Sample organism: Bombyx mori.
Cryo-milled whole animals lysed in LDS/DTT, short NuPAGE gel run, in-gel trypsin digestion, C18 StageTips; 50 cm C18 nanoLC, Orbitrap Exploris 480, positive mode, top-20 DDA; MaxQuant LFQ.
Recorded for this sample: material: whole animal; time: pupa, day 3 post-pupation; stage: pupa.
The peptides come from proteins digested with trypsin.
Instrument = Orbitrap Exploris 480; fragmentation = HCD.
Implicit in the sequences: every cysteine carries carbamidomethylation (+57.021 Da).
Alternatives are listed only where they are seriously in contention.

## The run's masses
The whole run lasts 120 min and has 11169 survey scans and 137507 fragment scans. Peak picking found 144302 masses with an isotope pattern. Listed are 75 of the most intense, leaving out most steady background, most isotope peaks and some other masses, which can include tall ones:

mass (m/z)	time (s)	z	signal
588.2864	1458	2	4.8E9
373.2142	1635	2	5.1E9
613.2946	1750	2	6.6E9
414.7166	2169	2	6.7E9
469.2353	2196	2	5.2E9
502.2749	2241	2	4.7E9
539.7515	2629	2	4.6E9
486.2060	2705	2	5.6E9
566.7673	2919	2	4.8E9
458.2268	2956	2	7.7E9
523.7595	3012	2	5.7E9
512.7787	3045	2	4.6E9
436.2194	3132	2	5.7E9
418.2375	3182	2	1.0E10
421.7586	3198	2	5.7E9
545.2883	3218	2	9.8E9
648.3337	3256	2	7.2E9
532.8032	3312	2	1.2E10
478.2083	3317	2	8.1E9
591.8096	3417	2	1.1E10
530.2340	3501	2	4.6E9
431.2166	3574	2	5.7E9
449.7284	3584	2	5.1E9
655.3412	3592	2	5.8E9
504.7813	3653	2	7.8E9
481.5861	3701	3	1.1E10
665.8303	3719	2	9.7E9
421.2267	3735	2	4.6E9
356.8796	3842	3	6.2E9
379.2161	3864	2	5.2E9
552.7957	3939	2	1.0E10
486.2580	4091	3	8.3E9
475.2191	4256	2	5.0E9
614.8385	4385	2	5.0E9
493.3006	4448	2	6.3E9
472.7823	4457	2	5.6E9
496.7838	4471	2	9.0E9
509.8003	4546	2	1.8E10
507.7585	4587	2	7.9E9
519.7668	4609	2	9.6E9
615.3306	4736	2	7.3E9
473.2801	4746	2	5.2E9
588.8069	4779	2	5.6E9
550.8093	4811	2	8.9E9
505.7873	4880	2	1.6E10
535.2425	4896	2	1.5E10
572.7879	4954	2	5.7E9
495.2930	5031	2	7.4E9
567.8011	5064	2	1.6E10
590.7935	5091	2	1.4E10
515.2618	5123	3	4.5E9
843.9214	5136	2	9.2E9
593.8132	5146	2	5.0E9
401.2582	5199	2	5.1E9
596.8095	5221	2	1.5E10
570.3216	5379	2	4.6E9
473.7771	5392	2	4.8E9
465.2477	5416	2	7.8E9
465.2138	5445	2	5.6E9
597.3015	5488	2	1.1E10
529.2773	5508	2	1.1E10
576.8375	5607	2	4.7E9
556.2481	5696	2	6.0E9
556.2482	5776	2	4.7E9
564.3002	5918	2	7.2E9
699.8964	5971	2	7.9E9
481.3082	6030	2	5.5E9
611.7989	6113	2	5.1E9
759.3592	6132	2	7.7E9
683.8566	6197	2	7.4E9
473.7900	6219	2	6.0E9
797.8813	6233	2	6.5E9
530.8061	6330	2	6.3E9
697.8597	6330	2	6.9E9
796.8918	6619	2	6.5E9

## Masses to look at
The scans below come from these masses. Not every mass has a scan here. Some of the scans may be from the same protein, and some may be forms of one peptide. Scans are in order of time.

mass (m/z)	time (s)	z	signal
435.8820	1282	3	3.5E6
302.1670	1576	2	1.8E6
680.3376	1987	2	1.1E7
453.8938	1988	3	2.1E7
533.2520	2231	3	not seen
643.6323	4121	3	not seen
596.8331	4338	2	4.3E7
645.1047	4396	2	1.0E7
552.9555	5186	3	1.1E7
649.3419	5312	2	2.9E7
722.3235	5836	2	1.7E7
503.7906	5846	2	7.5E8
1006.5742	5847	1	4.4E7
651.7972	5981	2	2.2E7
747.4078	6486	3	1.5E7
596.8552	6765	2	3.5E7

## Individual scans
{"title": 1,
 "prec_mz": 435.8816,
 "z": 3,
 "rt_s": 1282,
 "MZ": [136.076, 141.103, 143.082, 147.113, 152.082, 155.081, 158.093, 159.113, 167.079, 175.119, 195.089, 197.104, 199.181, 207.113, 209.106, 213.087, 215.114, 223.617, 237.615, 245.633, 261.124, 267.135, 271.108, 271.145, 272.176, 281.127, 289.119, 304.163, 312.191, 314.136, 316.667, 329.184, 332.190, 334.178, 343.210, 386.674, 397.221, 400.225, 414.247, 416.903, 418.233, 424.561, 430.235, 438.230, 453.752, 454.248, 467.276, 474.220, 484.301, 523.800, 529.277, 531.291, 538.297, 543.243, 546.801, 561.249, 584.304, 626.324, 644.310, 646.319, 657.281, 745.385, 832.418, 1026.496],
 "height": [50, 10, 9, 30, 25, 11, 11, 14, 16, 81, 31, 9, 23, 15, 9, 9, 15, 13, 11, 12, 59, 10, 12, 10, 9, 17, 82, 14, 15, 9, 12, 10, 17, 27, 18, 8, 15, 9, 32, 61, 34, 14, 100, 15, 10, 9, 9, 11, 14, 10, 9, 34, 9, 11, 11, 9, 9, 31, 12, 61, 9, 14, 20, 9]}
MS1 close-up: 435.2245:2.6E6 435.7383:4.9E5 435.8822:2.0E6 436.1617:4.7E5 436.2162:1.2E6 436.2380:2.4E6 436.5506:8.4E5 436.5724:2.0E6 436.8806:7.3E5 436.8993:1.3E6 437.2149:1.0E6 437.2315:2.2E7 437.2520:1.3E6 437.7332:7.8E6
Assignment: AAHGHSVDNLER 99%
Protein: Reticulocalbin-3 (A0A8R2LT92)
Peak labels:
  175.119 y(1) +R
  304.163 y(2) +E
  531.291 y(4) +NL
  646.319 y(5) +D
  745.385 y(6) +V
  832.418 y(7) +S
  1026.496 y(9) +GH
  143.082 b(2) +AA
  474.220 b(5) +HGH
  237.615 b(5)^2
  561.249 b(6) +S
  281.127 b(6)^2
  158.093 y(1)-17
  400.225 y(3)-17
  543.243 b(6)-18

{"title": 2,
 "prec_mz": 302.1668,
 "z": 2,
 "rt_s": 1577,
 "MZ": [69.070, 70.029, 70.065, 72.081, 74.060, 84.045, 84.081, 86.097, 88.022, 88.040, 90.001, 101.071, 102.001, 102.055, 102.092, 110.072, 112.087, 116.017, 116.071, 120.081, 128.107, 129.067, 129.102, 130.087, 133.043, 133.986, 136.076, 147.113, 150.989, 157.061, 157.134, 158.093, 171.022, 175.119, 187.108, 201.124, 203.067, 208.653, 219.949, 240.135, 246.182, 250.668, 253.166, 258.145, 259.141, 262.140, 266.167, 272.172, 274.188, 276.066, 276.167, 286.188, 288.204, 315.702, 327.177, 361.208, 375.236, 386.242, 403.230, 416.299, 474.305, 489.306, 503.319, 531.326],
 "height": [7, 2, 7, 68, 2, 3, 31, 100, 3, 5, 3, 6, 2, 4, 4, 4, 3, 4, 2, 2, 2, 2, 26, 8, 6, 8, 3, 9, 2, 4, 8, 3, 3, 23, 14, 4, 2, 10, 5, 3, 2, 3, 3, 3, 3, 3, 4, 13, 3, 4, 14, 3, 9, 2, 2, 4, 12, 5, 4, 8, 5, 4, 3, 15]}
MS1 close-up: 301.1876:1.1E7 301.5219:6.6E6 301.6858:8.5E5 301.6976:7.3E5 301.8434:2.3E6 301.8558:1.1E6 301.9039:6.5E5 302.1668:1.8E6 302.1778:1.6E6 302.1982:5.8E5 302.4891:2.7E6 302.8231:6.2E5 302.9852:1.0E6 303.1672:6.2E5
Assignment: not identified

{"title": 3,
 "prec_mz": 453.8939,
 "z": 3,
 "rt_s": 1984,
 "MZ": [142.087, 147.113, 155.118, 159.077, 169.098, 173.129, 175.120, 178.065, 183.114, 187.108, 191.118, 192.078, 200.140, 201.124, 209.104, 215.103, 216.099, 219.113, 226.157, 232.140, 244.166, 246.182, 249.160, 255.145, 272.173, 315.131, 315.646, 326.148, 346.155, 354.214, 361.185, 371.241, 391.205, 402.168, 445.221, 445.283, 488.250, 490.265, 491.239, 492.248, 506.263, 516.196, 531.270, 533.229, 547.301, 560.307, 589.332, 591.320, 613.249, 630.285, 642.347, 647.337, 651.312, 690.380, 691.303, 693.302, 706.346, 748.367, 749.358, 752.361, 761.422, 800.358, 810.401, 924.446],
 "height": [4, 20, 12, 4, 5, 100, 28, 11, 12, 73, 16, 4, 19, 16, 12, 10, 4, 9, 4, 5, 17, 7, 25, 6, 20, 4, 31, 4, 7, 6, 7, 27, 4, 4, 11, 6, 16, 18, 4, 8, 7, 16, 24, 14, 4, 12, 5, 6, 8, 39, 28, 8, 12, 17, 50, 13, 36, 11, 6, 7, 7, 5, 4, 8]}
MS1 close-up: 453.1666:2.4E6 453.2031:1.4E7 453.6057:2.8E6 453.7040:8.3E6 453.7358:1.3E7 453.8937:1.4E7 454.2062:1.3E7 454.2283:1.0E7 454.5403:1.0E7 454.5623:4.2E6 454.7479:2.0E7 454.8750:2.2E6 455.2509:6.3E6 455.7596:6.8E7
Assignment: NLAHNYSDAQVK 90%
Protein: ENTH domain-containing protein (A0A8R2DKM7)
Peak labels:
  147.113 y(1) +K
  246.182 y(2) +V
  445.283 y(4) +AQ
  560.307 y(5) +D
  647.337 y(6) +S
  810.401 y(7) +Y
  924.446 y(8) +N
  200.140 a(2)
Probable second peptide in the scan: TVDVTM(ox)PK (2+, m/z 453.74): b(2) 201.124, y(2) 244.166, y(3) 391.205, y(4) 492.248, y(5) 591.320, y(6) 706.346

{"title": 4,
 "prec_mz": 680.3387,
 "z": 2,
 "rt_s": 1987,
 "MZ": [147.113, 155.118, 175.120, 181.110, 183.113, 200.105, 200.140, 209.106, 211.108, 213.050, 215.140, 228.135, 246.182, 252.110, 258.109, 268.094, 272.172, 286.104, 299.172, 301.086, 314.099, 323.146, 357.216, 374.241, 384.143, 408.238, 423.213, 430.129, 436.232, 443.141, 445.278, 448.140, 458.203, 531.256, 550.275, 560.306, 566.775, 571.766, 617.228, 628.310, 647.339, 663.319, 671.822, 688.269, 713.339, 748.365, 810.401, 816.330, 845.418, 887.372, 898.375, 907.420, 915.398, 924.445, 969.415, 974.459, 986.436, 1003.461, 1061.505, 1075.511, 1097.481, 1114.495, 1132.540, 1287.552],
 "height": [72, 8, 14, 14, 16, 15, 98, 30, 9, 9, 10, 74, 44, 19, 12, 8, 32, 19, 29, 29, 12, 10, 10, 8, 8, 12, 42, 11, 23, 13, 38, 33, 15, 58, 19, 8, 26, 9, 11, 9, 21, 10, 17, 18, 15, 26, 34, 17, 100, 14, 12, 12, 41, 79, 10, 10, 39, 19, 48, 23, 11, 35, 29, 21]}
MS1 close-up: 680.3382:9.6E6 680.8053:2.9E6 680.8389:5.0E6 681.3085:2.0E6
Same neutral mass as scan 3, in a different charge state and at about the same time. The peaks in common include that scan's y(1), y(2), y(4), y(5), y(6), y(7) and y(8).
Assignment: NLAHNYSDAQVK 99%
Protein: ENTH domain-containing protein (A0A8R2DKM7)
Peak labels:
  147.113 y(1) +K
  246.182 y(2) +V
  374.241 y(3) +Q
  445.278 y(4) +A
  560.306 y(5) +D
  647.339 y(6) +S
  810.401 y(7) +Y
  924.445 y(8) +N
  1061.505 y(9) +H
  531.256 y(9)^2
  1132.540 y(10) +A
  566.775 y(10)^2
  228.135 b(2) +NL
  299.172 b(3) +A
  436.232 b(4) +H
  550.275 b(5) +N
  713.339 b(6) +Y
  915.398 b(8) +SD
  458.203 b(8)^2
  986.436 b(9) +A
  1114.495 b(10) +Q
  357.216 y(3)-17
  907.420 y(8)-17
  211.108 b(2)-17
  898.375 b(8)-17
  969.415 b(9)-17
  200.140 a(2)
  408.238 a(4)
  671.822 prec-17^2
  181.110 internal AH-28
  200.105 internal AQ
  209.106 internal AH
  252.110 internal HN
  323.146 internal AHN

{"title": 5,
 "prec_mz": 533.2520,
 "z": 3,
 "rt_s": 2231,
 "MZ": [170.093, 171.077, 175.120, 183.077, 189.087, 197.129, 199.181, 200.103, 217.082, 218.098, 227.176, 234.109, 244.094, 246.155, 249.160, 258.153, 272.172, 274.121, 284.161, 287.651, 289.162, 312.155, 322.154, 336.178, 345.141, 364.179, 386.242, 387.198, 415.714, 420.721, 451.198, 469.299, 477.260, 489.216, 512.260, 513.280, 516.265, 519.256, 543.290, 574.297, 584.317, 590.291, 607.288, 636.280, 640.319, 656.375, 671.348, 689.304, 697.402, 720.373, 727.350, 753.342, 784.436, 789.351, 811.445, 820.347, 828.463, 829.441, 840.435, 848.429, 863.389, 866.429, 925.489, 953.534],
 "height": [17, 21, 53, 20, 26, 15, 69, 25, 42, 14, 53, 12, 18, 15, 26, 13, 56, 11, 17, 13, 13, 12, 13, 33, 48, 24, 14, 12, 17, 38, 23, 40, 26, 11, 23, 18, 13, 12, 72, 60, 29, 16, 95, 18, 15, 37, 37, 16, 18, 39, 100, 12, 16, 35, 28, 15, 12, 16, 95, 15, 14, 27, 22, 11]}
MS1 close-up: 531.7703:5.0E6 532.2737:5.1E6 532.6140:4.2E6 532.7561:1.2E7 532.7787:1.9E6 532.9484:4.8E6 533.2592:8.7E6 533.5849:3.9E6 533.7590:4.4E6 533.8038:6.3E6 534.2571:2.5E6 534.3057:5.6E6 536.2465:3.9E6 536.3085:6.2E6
Assignment: HHDVFVGSEASDAAR 90%
Protein: Reticulocalbin-3 (A0A8R2LT92)
Peak labels:
  175.120 y(1) +R
  246.155 y(2) +A
  519.256 y(5) +SDA
  590.291 y(6) +A
  863.389 y(9) +GSE
  489.216 b(4)
  636.280 b(5) +F
  789.351 y(8)-17
Probable second peptide in the scan: TDQLGVEM(ox)R (2+, m/z 532.75): b(2) 217.082, y(2) 322.154, b(3) 345.141, y(3) 451.198, y(5) 607.288, y(6) 720.373, y(7) 848.429

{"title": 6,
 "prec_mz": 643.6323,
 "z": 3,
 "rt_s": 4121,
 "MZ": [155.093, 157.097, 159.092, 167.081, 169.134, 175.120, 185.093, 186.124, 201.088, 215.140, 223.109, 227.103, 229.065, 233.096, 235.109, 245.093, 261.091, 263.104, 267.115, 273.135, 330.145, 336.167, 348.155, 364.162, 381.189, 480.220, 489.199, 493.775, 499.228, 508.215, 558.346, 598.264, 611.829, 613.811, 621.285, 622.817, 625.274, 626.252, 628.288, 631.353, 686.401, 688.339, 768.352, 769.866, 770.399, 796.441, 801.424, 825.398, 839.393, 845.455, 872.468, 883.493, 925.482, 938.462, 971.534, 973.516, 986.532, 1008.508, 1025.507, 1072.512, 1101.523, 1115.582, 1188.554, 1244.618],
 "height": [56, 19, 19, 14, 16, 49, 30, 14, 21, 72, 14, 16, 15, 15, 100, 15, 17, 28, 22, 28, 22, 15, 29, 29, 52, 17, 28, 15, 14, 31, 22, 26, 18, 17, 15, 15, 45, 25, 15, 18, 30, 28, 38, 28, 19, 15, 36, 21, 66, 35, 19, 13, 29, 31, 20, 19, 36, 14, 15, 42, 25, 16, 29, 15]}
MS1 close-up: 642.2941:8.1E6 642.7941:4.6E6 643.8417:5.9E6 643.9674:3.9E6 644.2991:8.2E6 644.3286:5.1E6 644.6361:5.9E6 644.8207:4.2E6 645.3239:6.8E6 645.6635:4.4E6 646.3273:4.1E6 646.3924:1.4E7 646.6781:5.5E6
Assignment: DFQYMEEGKDQGLNVR 99%
Protein: ENTH domain-containing protein (A0A8R2DKM7)
Peak labels:
  175.120 y(1) +R
  558.346 y(5)
  686.401 y(6) +Q
  801.424 y(7) +D
  986.532 y(9) +GK
  493.775 y(9)^2
  1115.582 y(10) +E
  1244.618 y(11) +E
  622.817 y(11)^2
  688.339 y(12)^2 +M
  769.866 y(13)^2 +Y
  263.104 b(2) +DF
  613.811 y(11)-18^2
  825.398 y(14)-17^2
  245.093 b(2)-18
  235.109 a(2)

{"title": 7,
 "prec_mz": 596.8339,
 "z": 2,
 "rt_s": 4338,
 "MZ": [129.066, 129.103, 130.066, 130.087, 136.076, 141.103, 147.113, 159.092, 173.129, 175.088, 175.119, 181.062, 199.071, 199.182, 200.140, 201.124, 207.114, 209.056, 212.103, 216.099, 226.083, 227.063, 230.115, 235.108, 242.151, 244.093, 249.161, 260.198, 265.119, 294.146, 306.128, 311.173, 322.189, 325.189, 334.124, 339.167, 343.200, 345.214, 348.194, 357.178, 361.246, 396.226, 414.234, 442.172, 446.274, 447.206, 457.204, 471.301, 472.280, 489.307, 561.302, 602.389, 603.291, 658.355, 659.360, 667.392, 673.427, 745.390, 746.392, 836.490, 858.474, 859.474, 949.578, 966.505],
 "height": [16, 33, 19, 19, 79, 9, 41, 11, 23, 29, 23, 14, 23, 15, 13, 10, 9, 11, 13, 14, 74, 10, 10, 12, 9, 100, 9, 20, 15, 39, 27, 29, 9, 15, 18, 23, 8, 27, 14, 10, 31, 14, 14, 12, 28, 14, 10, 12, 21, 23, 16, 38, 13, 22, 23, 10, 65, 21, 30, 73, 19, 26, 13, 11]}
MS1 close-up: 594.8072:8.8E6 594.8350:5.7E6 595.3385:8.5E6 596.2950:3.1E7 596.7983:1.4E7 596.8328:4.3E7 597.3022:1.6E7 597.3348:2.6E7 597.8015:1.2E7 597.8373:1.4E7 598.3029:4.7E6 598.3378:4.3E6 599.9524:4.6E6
Assignment: ENIYAIQTLK 99%
Protein: ENTH domain-containing protein (A0A8R2DKM7)
Peak labels:
  147.113 y(1) +K
  260.198 y(2) +L
  361.246 y(3) +T
  489.307 y(4) +Q
  602.389 y(5) +I
  673.427 y(6) +A
  836.490 y(7) +Y
  949.578 y(8) +I
  244.093 b(2) +EN
  357.178 b(3) +I
  129.103 y(1)-18
  130.087 y(1)-17
  472.280 y(4)-17
  226.083 b(2)-18
  339.167 b(3)-18
  216.099 a(2)
  207.114 internal YA-28
  212.103 internal QT-18
  230.115 internal QT
  235.108 internal YA
  242.151 internal IQ
  325.189 internal IQT-18
  343.200 internal IQT
  348.194 internal IYA
  414.234 internal AIQT
  136.076 imm(Y)

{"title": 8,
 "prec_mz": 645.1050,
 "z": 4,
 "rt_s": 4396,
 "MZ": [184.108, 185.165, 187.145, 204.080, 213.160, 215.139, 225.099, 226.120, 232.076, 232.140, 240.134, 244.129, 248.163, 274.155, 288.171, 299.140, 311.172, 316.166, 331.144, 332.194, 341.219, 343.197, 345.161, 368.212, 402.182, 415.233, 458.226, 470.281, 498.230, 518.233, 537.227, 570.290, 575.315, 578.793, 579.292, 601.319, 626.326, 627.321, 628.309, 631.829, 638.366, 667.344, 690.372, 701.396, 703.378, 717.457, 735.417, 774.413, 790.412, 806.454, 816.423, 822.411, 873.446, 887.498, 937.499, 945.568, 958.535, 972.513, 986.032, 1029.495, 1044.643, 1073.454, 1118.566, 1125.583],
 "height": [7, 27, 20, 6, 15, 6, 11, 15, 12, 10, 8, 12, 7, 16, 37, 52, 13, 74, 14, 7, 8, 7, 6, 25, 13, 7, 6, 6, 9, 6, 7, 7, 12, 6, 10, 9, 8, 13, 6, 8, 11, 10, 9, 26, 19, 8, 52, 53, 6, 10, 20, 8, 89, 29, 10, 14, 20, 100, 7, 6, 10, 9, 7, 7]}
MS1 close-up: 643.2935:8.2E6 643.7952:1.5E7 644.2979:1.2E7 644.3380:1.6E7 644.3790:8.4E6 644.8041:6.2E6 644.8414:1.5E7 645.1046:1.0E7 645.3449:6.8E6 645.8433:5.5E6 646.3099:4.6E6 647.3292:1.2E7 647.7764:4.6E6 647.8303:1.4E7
Assignment: LVQPAPPPPHNPFLQHAPPAPPTR picked at isotope +1 90%
Protein: ENTH domain-containing protein (A0A8R2DKM7)
Peak labels:
  638.366 y(6)
  735.417 y(7) +P
  368.212 y(7)^2
  806.454 y(8) +A
  937.499 y(17)^2
  986.032 y(18)^2 +P
  213.160 b(2) +LV
  341.219 b(3) +Q
  311.172 y(6)-17^2
  185.165 a(2)

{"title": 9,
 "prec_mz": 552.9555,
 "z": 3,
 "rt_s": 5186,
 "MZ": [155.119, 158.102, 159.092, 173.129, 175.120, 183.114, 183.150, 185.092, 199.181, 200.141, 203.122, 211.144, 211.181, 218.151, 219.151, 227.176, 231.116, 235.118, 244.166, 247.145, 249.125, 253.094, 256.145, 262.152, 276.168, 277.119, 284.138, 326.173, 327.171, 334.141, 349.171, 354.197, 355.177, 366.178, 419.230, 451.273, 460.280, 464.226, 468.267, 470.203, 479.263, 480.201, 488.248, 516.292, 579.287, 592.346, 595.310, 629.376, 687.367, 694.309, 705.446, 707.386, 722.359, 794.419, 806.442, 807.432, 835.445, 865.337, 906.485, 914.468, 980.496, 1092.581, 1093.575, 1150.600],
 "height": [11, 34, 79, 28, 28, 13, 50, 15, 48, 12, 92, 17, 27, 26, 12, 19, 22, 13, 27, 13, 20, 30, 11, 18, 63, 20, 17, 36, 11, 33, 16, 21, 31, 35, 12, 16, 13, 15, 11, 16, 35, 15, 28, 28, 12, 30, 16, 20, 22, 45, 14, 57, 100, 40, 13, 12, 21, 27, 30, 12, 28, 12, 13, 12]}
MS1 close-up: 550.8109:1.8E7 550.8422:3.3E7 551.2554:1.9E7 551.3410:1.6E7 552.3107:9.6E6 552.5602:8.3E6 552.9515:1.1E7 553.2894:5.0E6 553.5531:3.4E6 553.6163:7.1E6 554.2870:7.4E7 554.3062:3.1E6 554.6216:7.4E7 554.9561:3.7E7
Assignment: AAPLDPWALPHPDTR 99%
Protein: ENTH domain-containing protein (A0A8R2DKM7)
Peak labels:
  175.120 y(1) +R
  276.168 y(2) +T
  488.248 y(4) +PD
  722.359 y(6) +PH
  835.445 y(7) +L
  906.485 y(8) +A
  595.310 y(10)^2 +PW
  326.173 internal PLD
  355.177 internal PWA
  470.203 internal DPWA
  159.092 imm(W)

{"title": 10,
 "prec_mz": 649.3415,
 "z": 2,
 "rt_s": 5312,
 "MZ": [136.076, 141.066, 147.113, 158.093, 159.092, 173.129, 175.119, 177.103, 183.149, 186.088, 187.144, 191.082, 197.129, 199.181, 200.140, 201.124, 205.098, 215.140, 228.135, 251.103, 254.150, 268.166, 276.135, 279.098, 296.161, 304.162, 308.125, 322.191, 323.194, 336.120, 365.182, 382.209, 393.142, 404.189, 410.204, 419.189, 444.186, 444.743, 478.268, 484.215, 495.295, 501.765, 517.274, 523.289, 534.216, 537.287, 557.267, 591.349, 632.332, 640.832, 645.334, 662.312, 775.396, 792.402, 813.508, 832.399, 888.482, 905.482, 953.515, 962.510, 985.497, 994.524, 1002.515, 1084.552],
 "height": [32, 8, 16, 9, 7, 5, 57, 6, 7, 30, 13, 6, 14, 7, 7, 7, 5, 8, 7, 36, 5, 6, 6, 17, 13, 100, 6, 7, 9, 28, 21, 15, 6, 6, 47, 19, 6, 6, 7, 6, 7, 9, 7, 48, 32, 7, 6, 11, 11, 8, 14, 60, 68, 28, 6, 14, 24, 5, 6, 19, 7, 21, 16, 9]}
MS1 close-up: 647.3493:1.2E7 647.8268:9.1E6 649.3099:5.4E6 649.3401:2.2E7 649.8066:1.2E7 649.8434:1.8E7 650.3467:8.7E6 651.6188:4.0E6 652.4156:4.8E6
Assignment: (pyro)-QLANLLKDDER 99%
Protein: ENTH domain-containing protein (A0A8R2DKM7)
Peak labels:
  175.119 y(1) +R
  304.162 y(2) +E
  419.189 y(3) +D
  534.216 y(4) +D
  662.312 y(5) +K
  775.396 y(6) +L
  888.482 y(7) +L
  444.743 y(7)^2
  1002.515 y(8) +N
  501.765 y(8)^2
  537.287 y(9)^2 +A
  296.161 b(3) +(pyro)-QLA
  410.204 b(4) +N
  523.289 b(5) +L
  994.524 b(9)
  158.093 y(1)-17
  985.497 y(8)-17
  197.129 a(2)
  268.166 a(3)
  382.209 a(4)
  495.295 a(5)
  640.832 prec-17^2
  186.088 internal AN
  200.140 internal NL-28
  228.135 internal NL

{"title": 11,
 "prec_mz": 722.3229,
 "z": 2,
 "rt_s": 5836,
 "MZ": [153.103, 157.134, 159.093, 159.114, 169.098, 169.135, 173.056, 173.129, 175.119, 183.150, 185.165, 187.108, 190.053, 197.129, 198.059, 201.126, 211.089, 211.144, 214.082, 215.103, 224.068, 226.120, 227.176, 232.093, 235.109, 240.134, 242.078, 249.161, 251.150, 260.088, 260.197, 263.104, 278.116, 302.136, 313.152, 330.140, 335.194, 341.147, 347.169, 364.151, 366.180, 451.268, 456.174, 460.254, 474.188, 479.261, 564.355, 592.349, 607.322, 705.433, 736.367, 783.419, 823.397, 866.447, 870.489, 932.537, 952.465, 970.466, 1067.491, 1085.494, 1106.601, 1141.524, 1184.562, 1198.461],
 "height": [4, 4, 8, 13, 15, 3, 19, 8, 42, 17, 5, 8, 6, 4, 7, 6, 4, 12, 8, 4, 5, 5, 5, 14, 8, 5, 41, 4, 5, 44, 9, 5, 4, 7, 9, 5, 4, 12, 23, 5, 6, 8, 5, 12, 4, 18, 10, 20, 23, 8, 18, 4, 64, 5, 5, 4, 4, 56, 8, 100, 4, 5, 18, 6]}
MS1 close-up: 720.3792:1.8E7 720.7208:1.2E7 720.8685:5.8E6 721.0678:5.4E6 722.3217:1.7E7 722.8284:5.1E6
Assignment: DGSVDFSEFIGDR 99%
Protein: Reticulocalbin-3 (A0A8R2LT92)
Peak labels:
  175.119 y(1) +R
  347.169 y(3) +GD
  460.254 y(4) +I
  607.322 y(5) +F
  736.367 y(6) +E
  823.397 y(7) +S
  970.466 y(8) +F
  1085.494 y(9) +D
  1184.562 y(10) +V
  173.056 b(2) +DG
  260.088 b(3) +S
  474.188 b(5) +VD
  330.140 y(3)-17
  952.465 y(8)-18
  1067.491 y(9)-18
  242.078 b(3)-18
  341.147 b(4)-18
  456.174 b(5)-18
  232.093 a(3)
  159.114 internal SV-28
  169.098 internal SV-18
  187.108 internal SV
  215.103 internal VD
  235.109 internal FS
  263.104 internal DF
  302.136 internal SVD
  364.151 internal FSE

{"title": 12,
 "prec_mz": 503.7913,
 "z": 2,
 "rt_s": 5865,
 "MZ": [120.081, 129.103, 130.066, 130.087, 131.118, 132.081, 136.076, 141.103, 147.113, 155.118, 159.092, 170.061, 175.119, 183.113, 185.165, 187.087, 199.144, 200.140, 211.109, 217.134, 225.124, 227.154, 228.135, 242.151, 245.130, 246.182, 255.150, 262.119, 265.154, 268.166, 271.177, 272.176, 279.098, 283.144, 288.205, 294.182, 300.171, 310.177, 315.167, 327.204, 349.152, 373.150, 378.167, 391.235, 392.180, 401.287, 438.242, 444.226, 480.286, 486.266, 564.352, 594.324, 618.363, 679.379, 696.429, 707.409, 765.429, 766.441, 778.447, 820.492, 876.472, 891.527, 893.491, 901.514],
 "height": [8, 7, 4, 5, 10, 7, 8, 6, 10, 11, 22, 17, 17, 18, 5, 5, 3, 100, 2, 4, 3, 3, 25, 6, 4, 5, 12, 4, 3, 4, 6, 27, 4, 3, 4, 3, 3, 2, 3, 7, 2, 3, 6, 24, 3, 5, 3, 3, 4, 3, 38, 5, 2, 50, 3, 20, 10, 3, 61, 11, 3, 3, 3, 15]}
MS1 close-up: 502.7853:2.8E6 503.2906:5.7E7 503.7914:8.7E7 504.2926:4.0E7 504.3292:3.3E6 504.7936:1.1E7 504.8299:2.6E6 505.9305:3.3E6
Assignment: WILNSFVK 98%
Protein: Reticulocalbin-3 (A0A8R2LT92)
Peak labels:
  147.113 y(1) +K
  246.182 y(2) +V
  480.286 y(4) +SF
  594.324 y(5) +N
  707.409 y(6) +L
  820.492 y(7) +I
  300.171 b(2) +WI
  129.103 y(1)-18
  130.087 y(1)-17
  272.176 a(2)
  120.081 imm(F)
  159.092 imm(W)
Probable second peptide in the scan: NLVDYLIR (2+, m/z 503.29): y(1) 175.119, b(2) 228.135, y(2) 288.205, b(3) 327.204, y(3) 401.287, y(4) 564.352, y(5) 679.379, y(6) 778.447, y(7) 891.527

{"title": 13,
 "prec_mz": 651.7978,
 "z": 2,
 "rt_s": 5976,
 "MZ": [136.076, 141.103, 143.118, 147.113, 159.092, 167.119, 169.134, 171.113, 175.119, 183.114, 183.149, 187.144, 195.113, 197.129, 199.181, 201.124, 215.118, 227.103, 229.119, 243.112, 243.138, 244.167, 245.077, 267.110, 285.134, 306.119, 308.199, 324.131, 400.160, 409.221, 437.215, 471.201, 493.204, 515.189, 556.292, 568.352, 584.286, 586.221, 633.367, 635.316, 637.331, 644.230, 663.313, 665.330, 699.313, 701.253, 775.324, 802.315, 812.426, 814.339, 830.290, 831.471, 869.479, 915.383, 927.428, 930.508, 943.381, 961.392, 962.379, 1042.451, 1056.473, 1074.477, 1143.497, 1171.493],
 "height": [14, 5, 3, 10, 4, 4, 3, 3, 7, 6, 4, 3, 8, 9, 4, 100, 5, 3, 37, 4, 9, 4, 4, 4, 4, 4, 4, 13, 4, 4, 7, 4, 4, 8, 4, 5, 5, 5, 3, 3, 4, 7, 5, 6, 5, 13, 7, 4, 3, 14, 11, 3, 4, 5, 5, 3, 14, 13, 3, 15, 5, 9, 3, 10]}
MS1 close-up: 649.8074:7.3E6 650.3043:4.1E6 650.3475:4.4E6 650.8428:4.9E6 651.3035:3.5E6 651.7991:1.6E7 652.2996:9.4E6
Assignment: DLLGEHFDDEL 95%
Protein: Reticulocalbin-3 (A0A8R2LT92)
Peak labels:
  775.324 y(6)
  961.392 y(8) +GE
  1074.477 y(9) +L
  229.119 b(2) +DL
  665.330 b(6)
  927.428 b(8) +FD
  1042.451 b(9) +D
  1171.493 b(10) +E
  943.381 y(8)-18
  1056.473 y(9)-18
  201.124 a(2)
  637.331 a(6)
  1143.497 a(10)
  143.118 internal LG-28
  171.113 internal LG
  245.077 internal DE
  267.110 internal EH
  285.134 internal HF
  306.119 internal GEH-18
  324.131 internal GEH
  400.160 internal HFD
  437.215 internal LGEH
  471.201 internal GEHF
  515.189 internal HFDD

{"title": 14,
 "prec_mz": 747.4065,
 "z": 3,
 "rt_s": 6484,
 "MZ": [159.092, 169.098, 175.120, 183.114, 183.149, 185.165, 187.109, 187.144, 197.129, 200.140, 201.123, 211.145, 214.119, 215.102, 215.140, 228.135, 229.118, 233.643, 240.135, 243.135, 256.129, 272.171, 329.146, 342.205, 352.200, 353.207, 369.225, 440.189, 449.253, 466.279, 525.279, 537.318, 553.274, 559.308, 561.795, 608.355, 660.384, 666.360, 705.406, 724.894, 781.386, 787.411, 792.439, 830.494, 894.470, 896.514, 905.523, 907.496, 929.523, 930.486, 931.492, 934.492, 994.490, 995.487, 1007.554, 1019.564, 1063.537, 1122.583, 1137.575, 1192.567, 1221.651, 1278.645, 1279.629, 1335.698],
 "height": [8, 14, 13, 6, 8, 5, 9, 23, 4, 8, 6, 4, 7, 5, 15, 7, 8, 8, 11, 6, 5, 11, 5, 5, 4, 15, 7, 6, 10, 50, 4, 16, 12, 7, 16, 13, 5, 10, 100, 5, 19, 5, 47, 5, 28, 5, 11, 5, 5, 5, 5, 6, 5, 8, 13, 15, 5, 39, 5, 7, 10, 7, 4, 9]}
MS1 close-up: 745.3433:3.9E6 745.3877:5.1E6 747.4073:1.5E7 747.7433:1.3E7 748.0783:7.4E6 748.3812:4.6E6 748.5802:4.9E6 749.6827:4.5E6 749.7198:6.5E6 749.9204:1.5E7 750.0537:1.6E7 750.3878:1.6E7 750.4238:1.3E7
Assignment: SQSHLLDLLDVNLSPAAPPPR 99%
Protein: ENTH domain-containing protein (A0A8R2DKM7)
Peak labels:
  175.120 y(1) +R
  272.171 y(2) +P
  369.225 y(3) +P
  466.279 y(4) +P
  233.643 y(4)^2
  537.318 y(5) +A
  608.355 y(6) +A
  705.406 y(7) +P
  353.207 y(7)^2
  792.439 y(8) +S
  905.523 y(9) +L
  1019.564 y(10) +N
  440.189 b(4)
  553.274 b(5) +L
  666.360 b(6) +L
  781.386 b(7) +D
  894.470 b(8) +L
  1007.554 b(9) +L
  1122.583 b(10) +D
  561.795 b(10)^2
  1221.651 b(11) +V
  1335.698 b(12) +N
  724.894 b(13)^2 +L
  352.200 y(3)-17
  449.253 y(4)-17
  525.279 a(5)
  169.098 internal PA
  183.114 internal LS-18
  187.109 internal DV-28
  200.140 internal NL-28
  201.123 internal LS
  214.119 internal VN
  215.102 internal DV
  228.135 internal NL
  229.118 internal LD
  240.135 internal PAA
  256.129 internal SPA
  329.146 internal DVN
  342.205 internal LLD

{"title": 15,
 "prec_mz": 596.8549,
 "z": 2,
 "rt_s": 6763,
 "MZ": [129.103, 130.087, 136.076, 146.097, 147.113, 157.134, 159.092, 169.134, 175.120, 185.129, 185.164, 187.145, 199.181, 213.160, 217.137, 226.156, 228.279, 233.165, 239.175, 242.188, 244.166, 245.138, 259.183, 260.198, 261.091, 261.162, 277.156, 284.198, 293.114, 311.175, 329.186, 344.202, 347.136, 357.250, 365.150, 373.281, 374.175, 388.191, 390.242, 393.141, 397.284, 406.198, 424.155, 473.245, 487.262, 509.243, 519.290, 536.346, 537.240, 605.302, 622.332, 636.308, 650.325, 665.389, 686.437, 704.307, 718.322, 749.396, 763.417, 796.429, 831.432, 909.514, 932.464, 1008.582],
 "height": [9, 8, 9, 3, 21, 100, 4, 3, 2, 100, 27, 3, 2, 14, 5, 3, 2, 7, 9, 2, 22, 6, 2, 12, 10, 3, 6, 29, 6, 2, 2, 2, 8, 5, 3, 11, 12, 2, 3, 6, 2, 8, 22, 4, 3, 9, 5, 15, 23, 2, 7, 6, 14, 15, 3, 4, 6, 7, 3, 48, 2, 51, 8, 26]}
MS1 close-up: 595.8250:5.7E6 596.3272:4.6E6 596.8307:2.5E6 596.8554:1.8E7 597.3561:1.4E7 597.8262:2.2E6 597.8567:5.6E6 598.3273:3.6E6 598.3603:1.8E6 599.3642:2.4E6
Assignment: ALVLMEYLIK 99%
Protein: ENTH domain-containing protein (A0A8R2DKM7)
Peak labels:
  147.113 y(1) +K
  260.198 y(2) +I
  373.281 y(3) +L
  536.346 y(4) +Y
  665.389 y(5) +E
  796.429 y(6) +M
  909.514 y(7) +L
  1008.582 y(8) +V
  185.129 b(2) +AL
  284.198 b(3) +V
  397.284 b(4) +L
  129.103 y(1)-18
  130.087 y(1)-17
  242.188 y(2)-18
  157.134 a(2)
  185.164 internal LV-28
  213.160 internal LV
  261.091 internal ME
  277.156 internal YL
  293.114 internal EY
  344.202 internal VLM
  374.175 internal LME
  388.191 internal EYL-18
  390.242 internal YLI
  406.198 internal EYL
  424.155 internal MEY
  473.245 internal VLME
  537.240 internal LMEY
  136.076 imm(Y)

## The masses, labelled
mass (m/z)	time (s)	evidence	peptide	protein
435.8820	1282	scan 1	AAHGHSVDNLER	Reticulocalbin-3 (A0A8R2LT92)
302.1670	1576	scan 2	unassigned	-
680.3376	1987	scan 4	NLAHNYSDAQVK	ENTH domain-containing protein (A0A8R2DKM7)
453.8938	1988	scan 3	NLAHNYSDAQVK	ENTH domain-containing protein (A0A8R2DKM7)
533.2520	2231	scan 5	HHDVFVGSEASDAAR	Reticulocalbin-3 (A0A8R2LT92)
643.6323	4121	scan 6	DFQYMEEGKDQGLNVR	ENTH domain-containing protein (A0A8R2DKM7)
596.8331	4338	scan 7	ENIYAIQTLK	ENTH domain-containing protein (A0A8R2DKM7)
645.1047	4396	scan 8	LVQPAPPPPHNPFLQHAPPAPPTR picked at isotope +1	ENTH domain-containing protein (A0A8R2DKM7)
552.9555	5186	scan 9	AAPLDPWALPHPDTR	ENTH domain-containing protein (A0A8R2DKM7)
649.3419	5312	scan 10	(pyro)-QLANLLKDDER	ENTH domain-containing protein (A0A8R2DKM7)
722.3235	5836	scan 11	DGSVDFSEFIGDR	Reticulocalbin-3 (A0A8R2LT92)
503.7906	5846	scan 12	WILNSFVK	Reticulocalbin-3 (A0A8R2LT92)
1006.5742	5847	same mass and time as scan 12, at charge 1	WILNSFVK	Reticulocalbin-3 (A0A8R2LT92)
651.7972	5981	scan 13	DLLGEHFDDEL	Reticulocalbin-3 (A0A8R2LT92)
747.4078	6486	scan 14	SQSHLLDLLDVNLSPAAPPPR	ENTH domain-containing protein (A0A8R2DKM7)
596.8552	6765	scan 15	ALVLMEYLIK	ENTH domain-containing protein (A0A8R2DKM7)

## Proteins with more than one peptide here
- Scans 1, 5, 11, 12 and 13: 5 peptides of Reticulocalbin-3 (A0A8R2LT92). These scans cover residues 25-36, 109-116, 221-233 and 305-330 of its 330 residues.
- Scans 3, 4, 6, 7, 8, 9, 10, 14 and 15: 8 peptides of ENTH domain-containing protein (A0A8R2DKM7). These scans cover residues 21-32, 86-95, 107-132, 137-147, 269-304 and 425-448 of its 483 residues.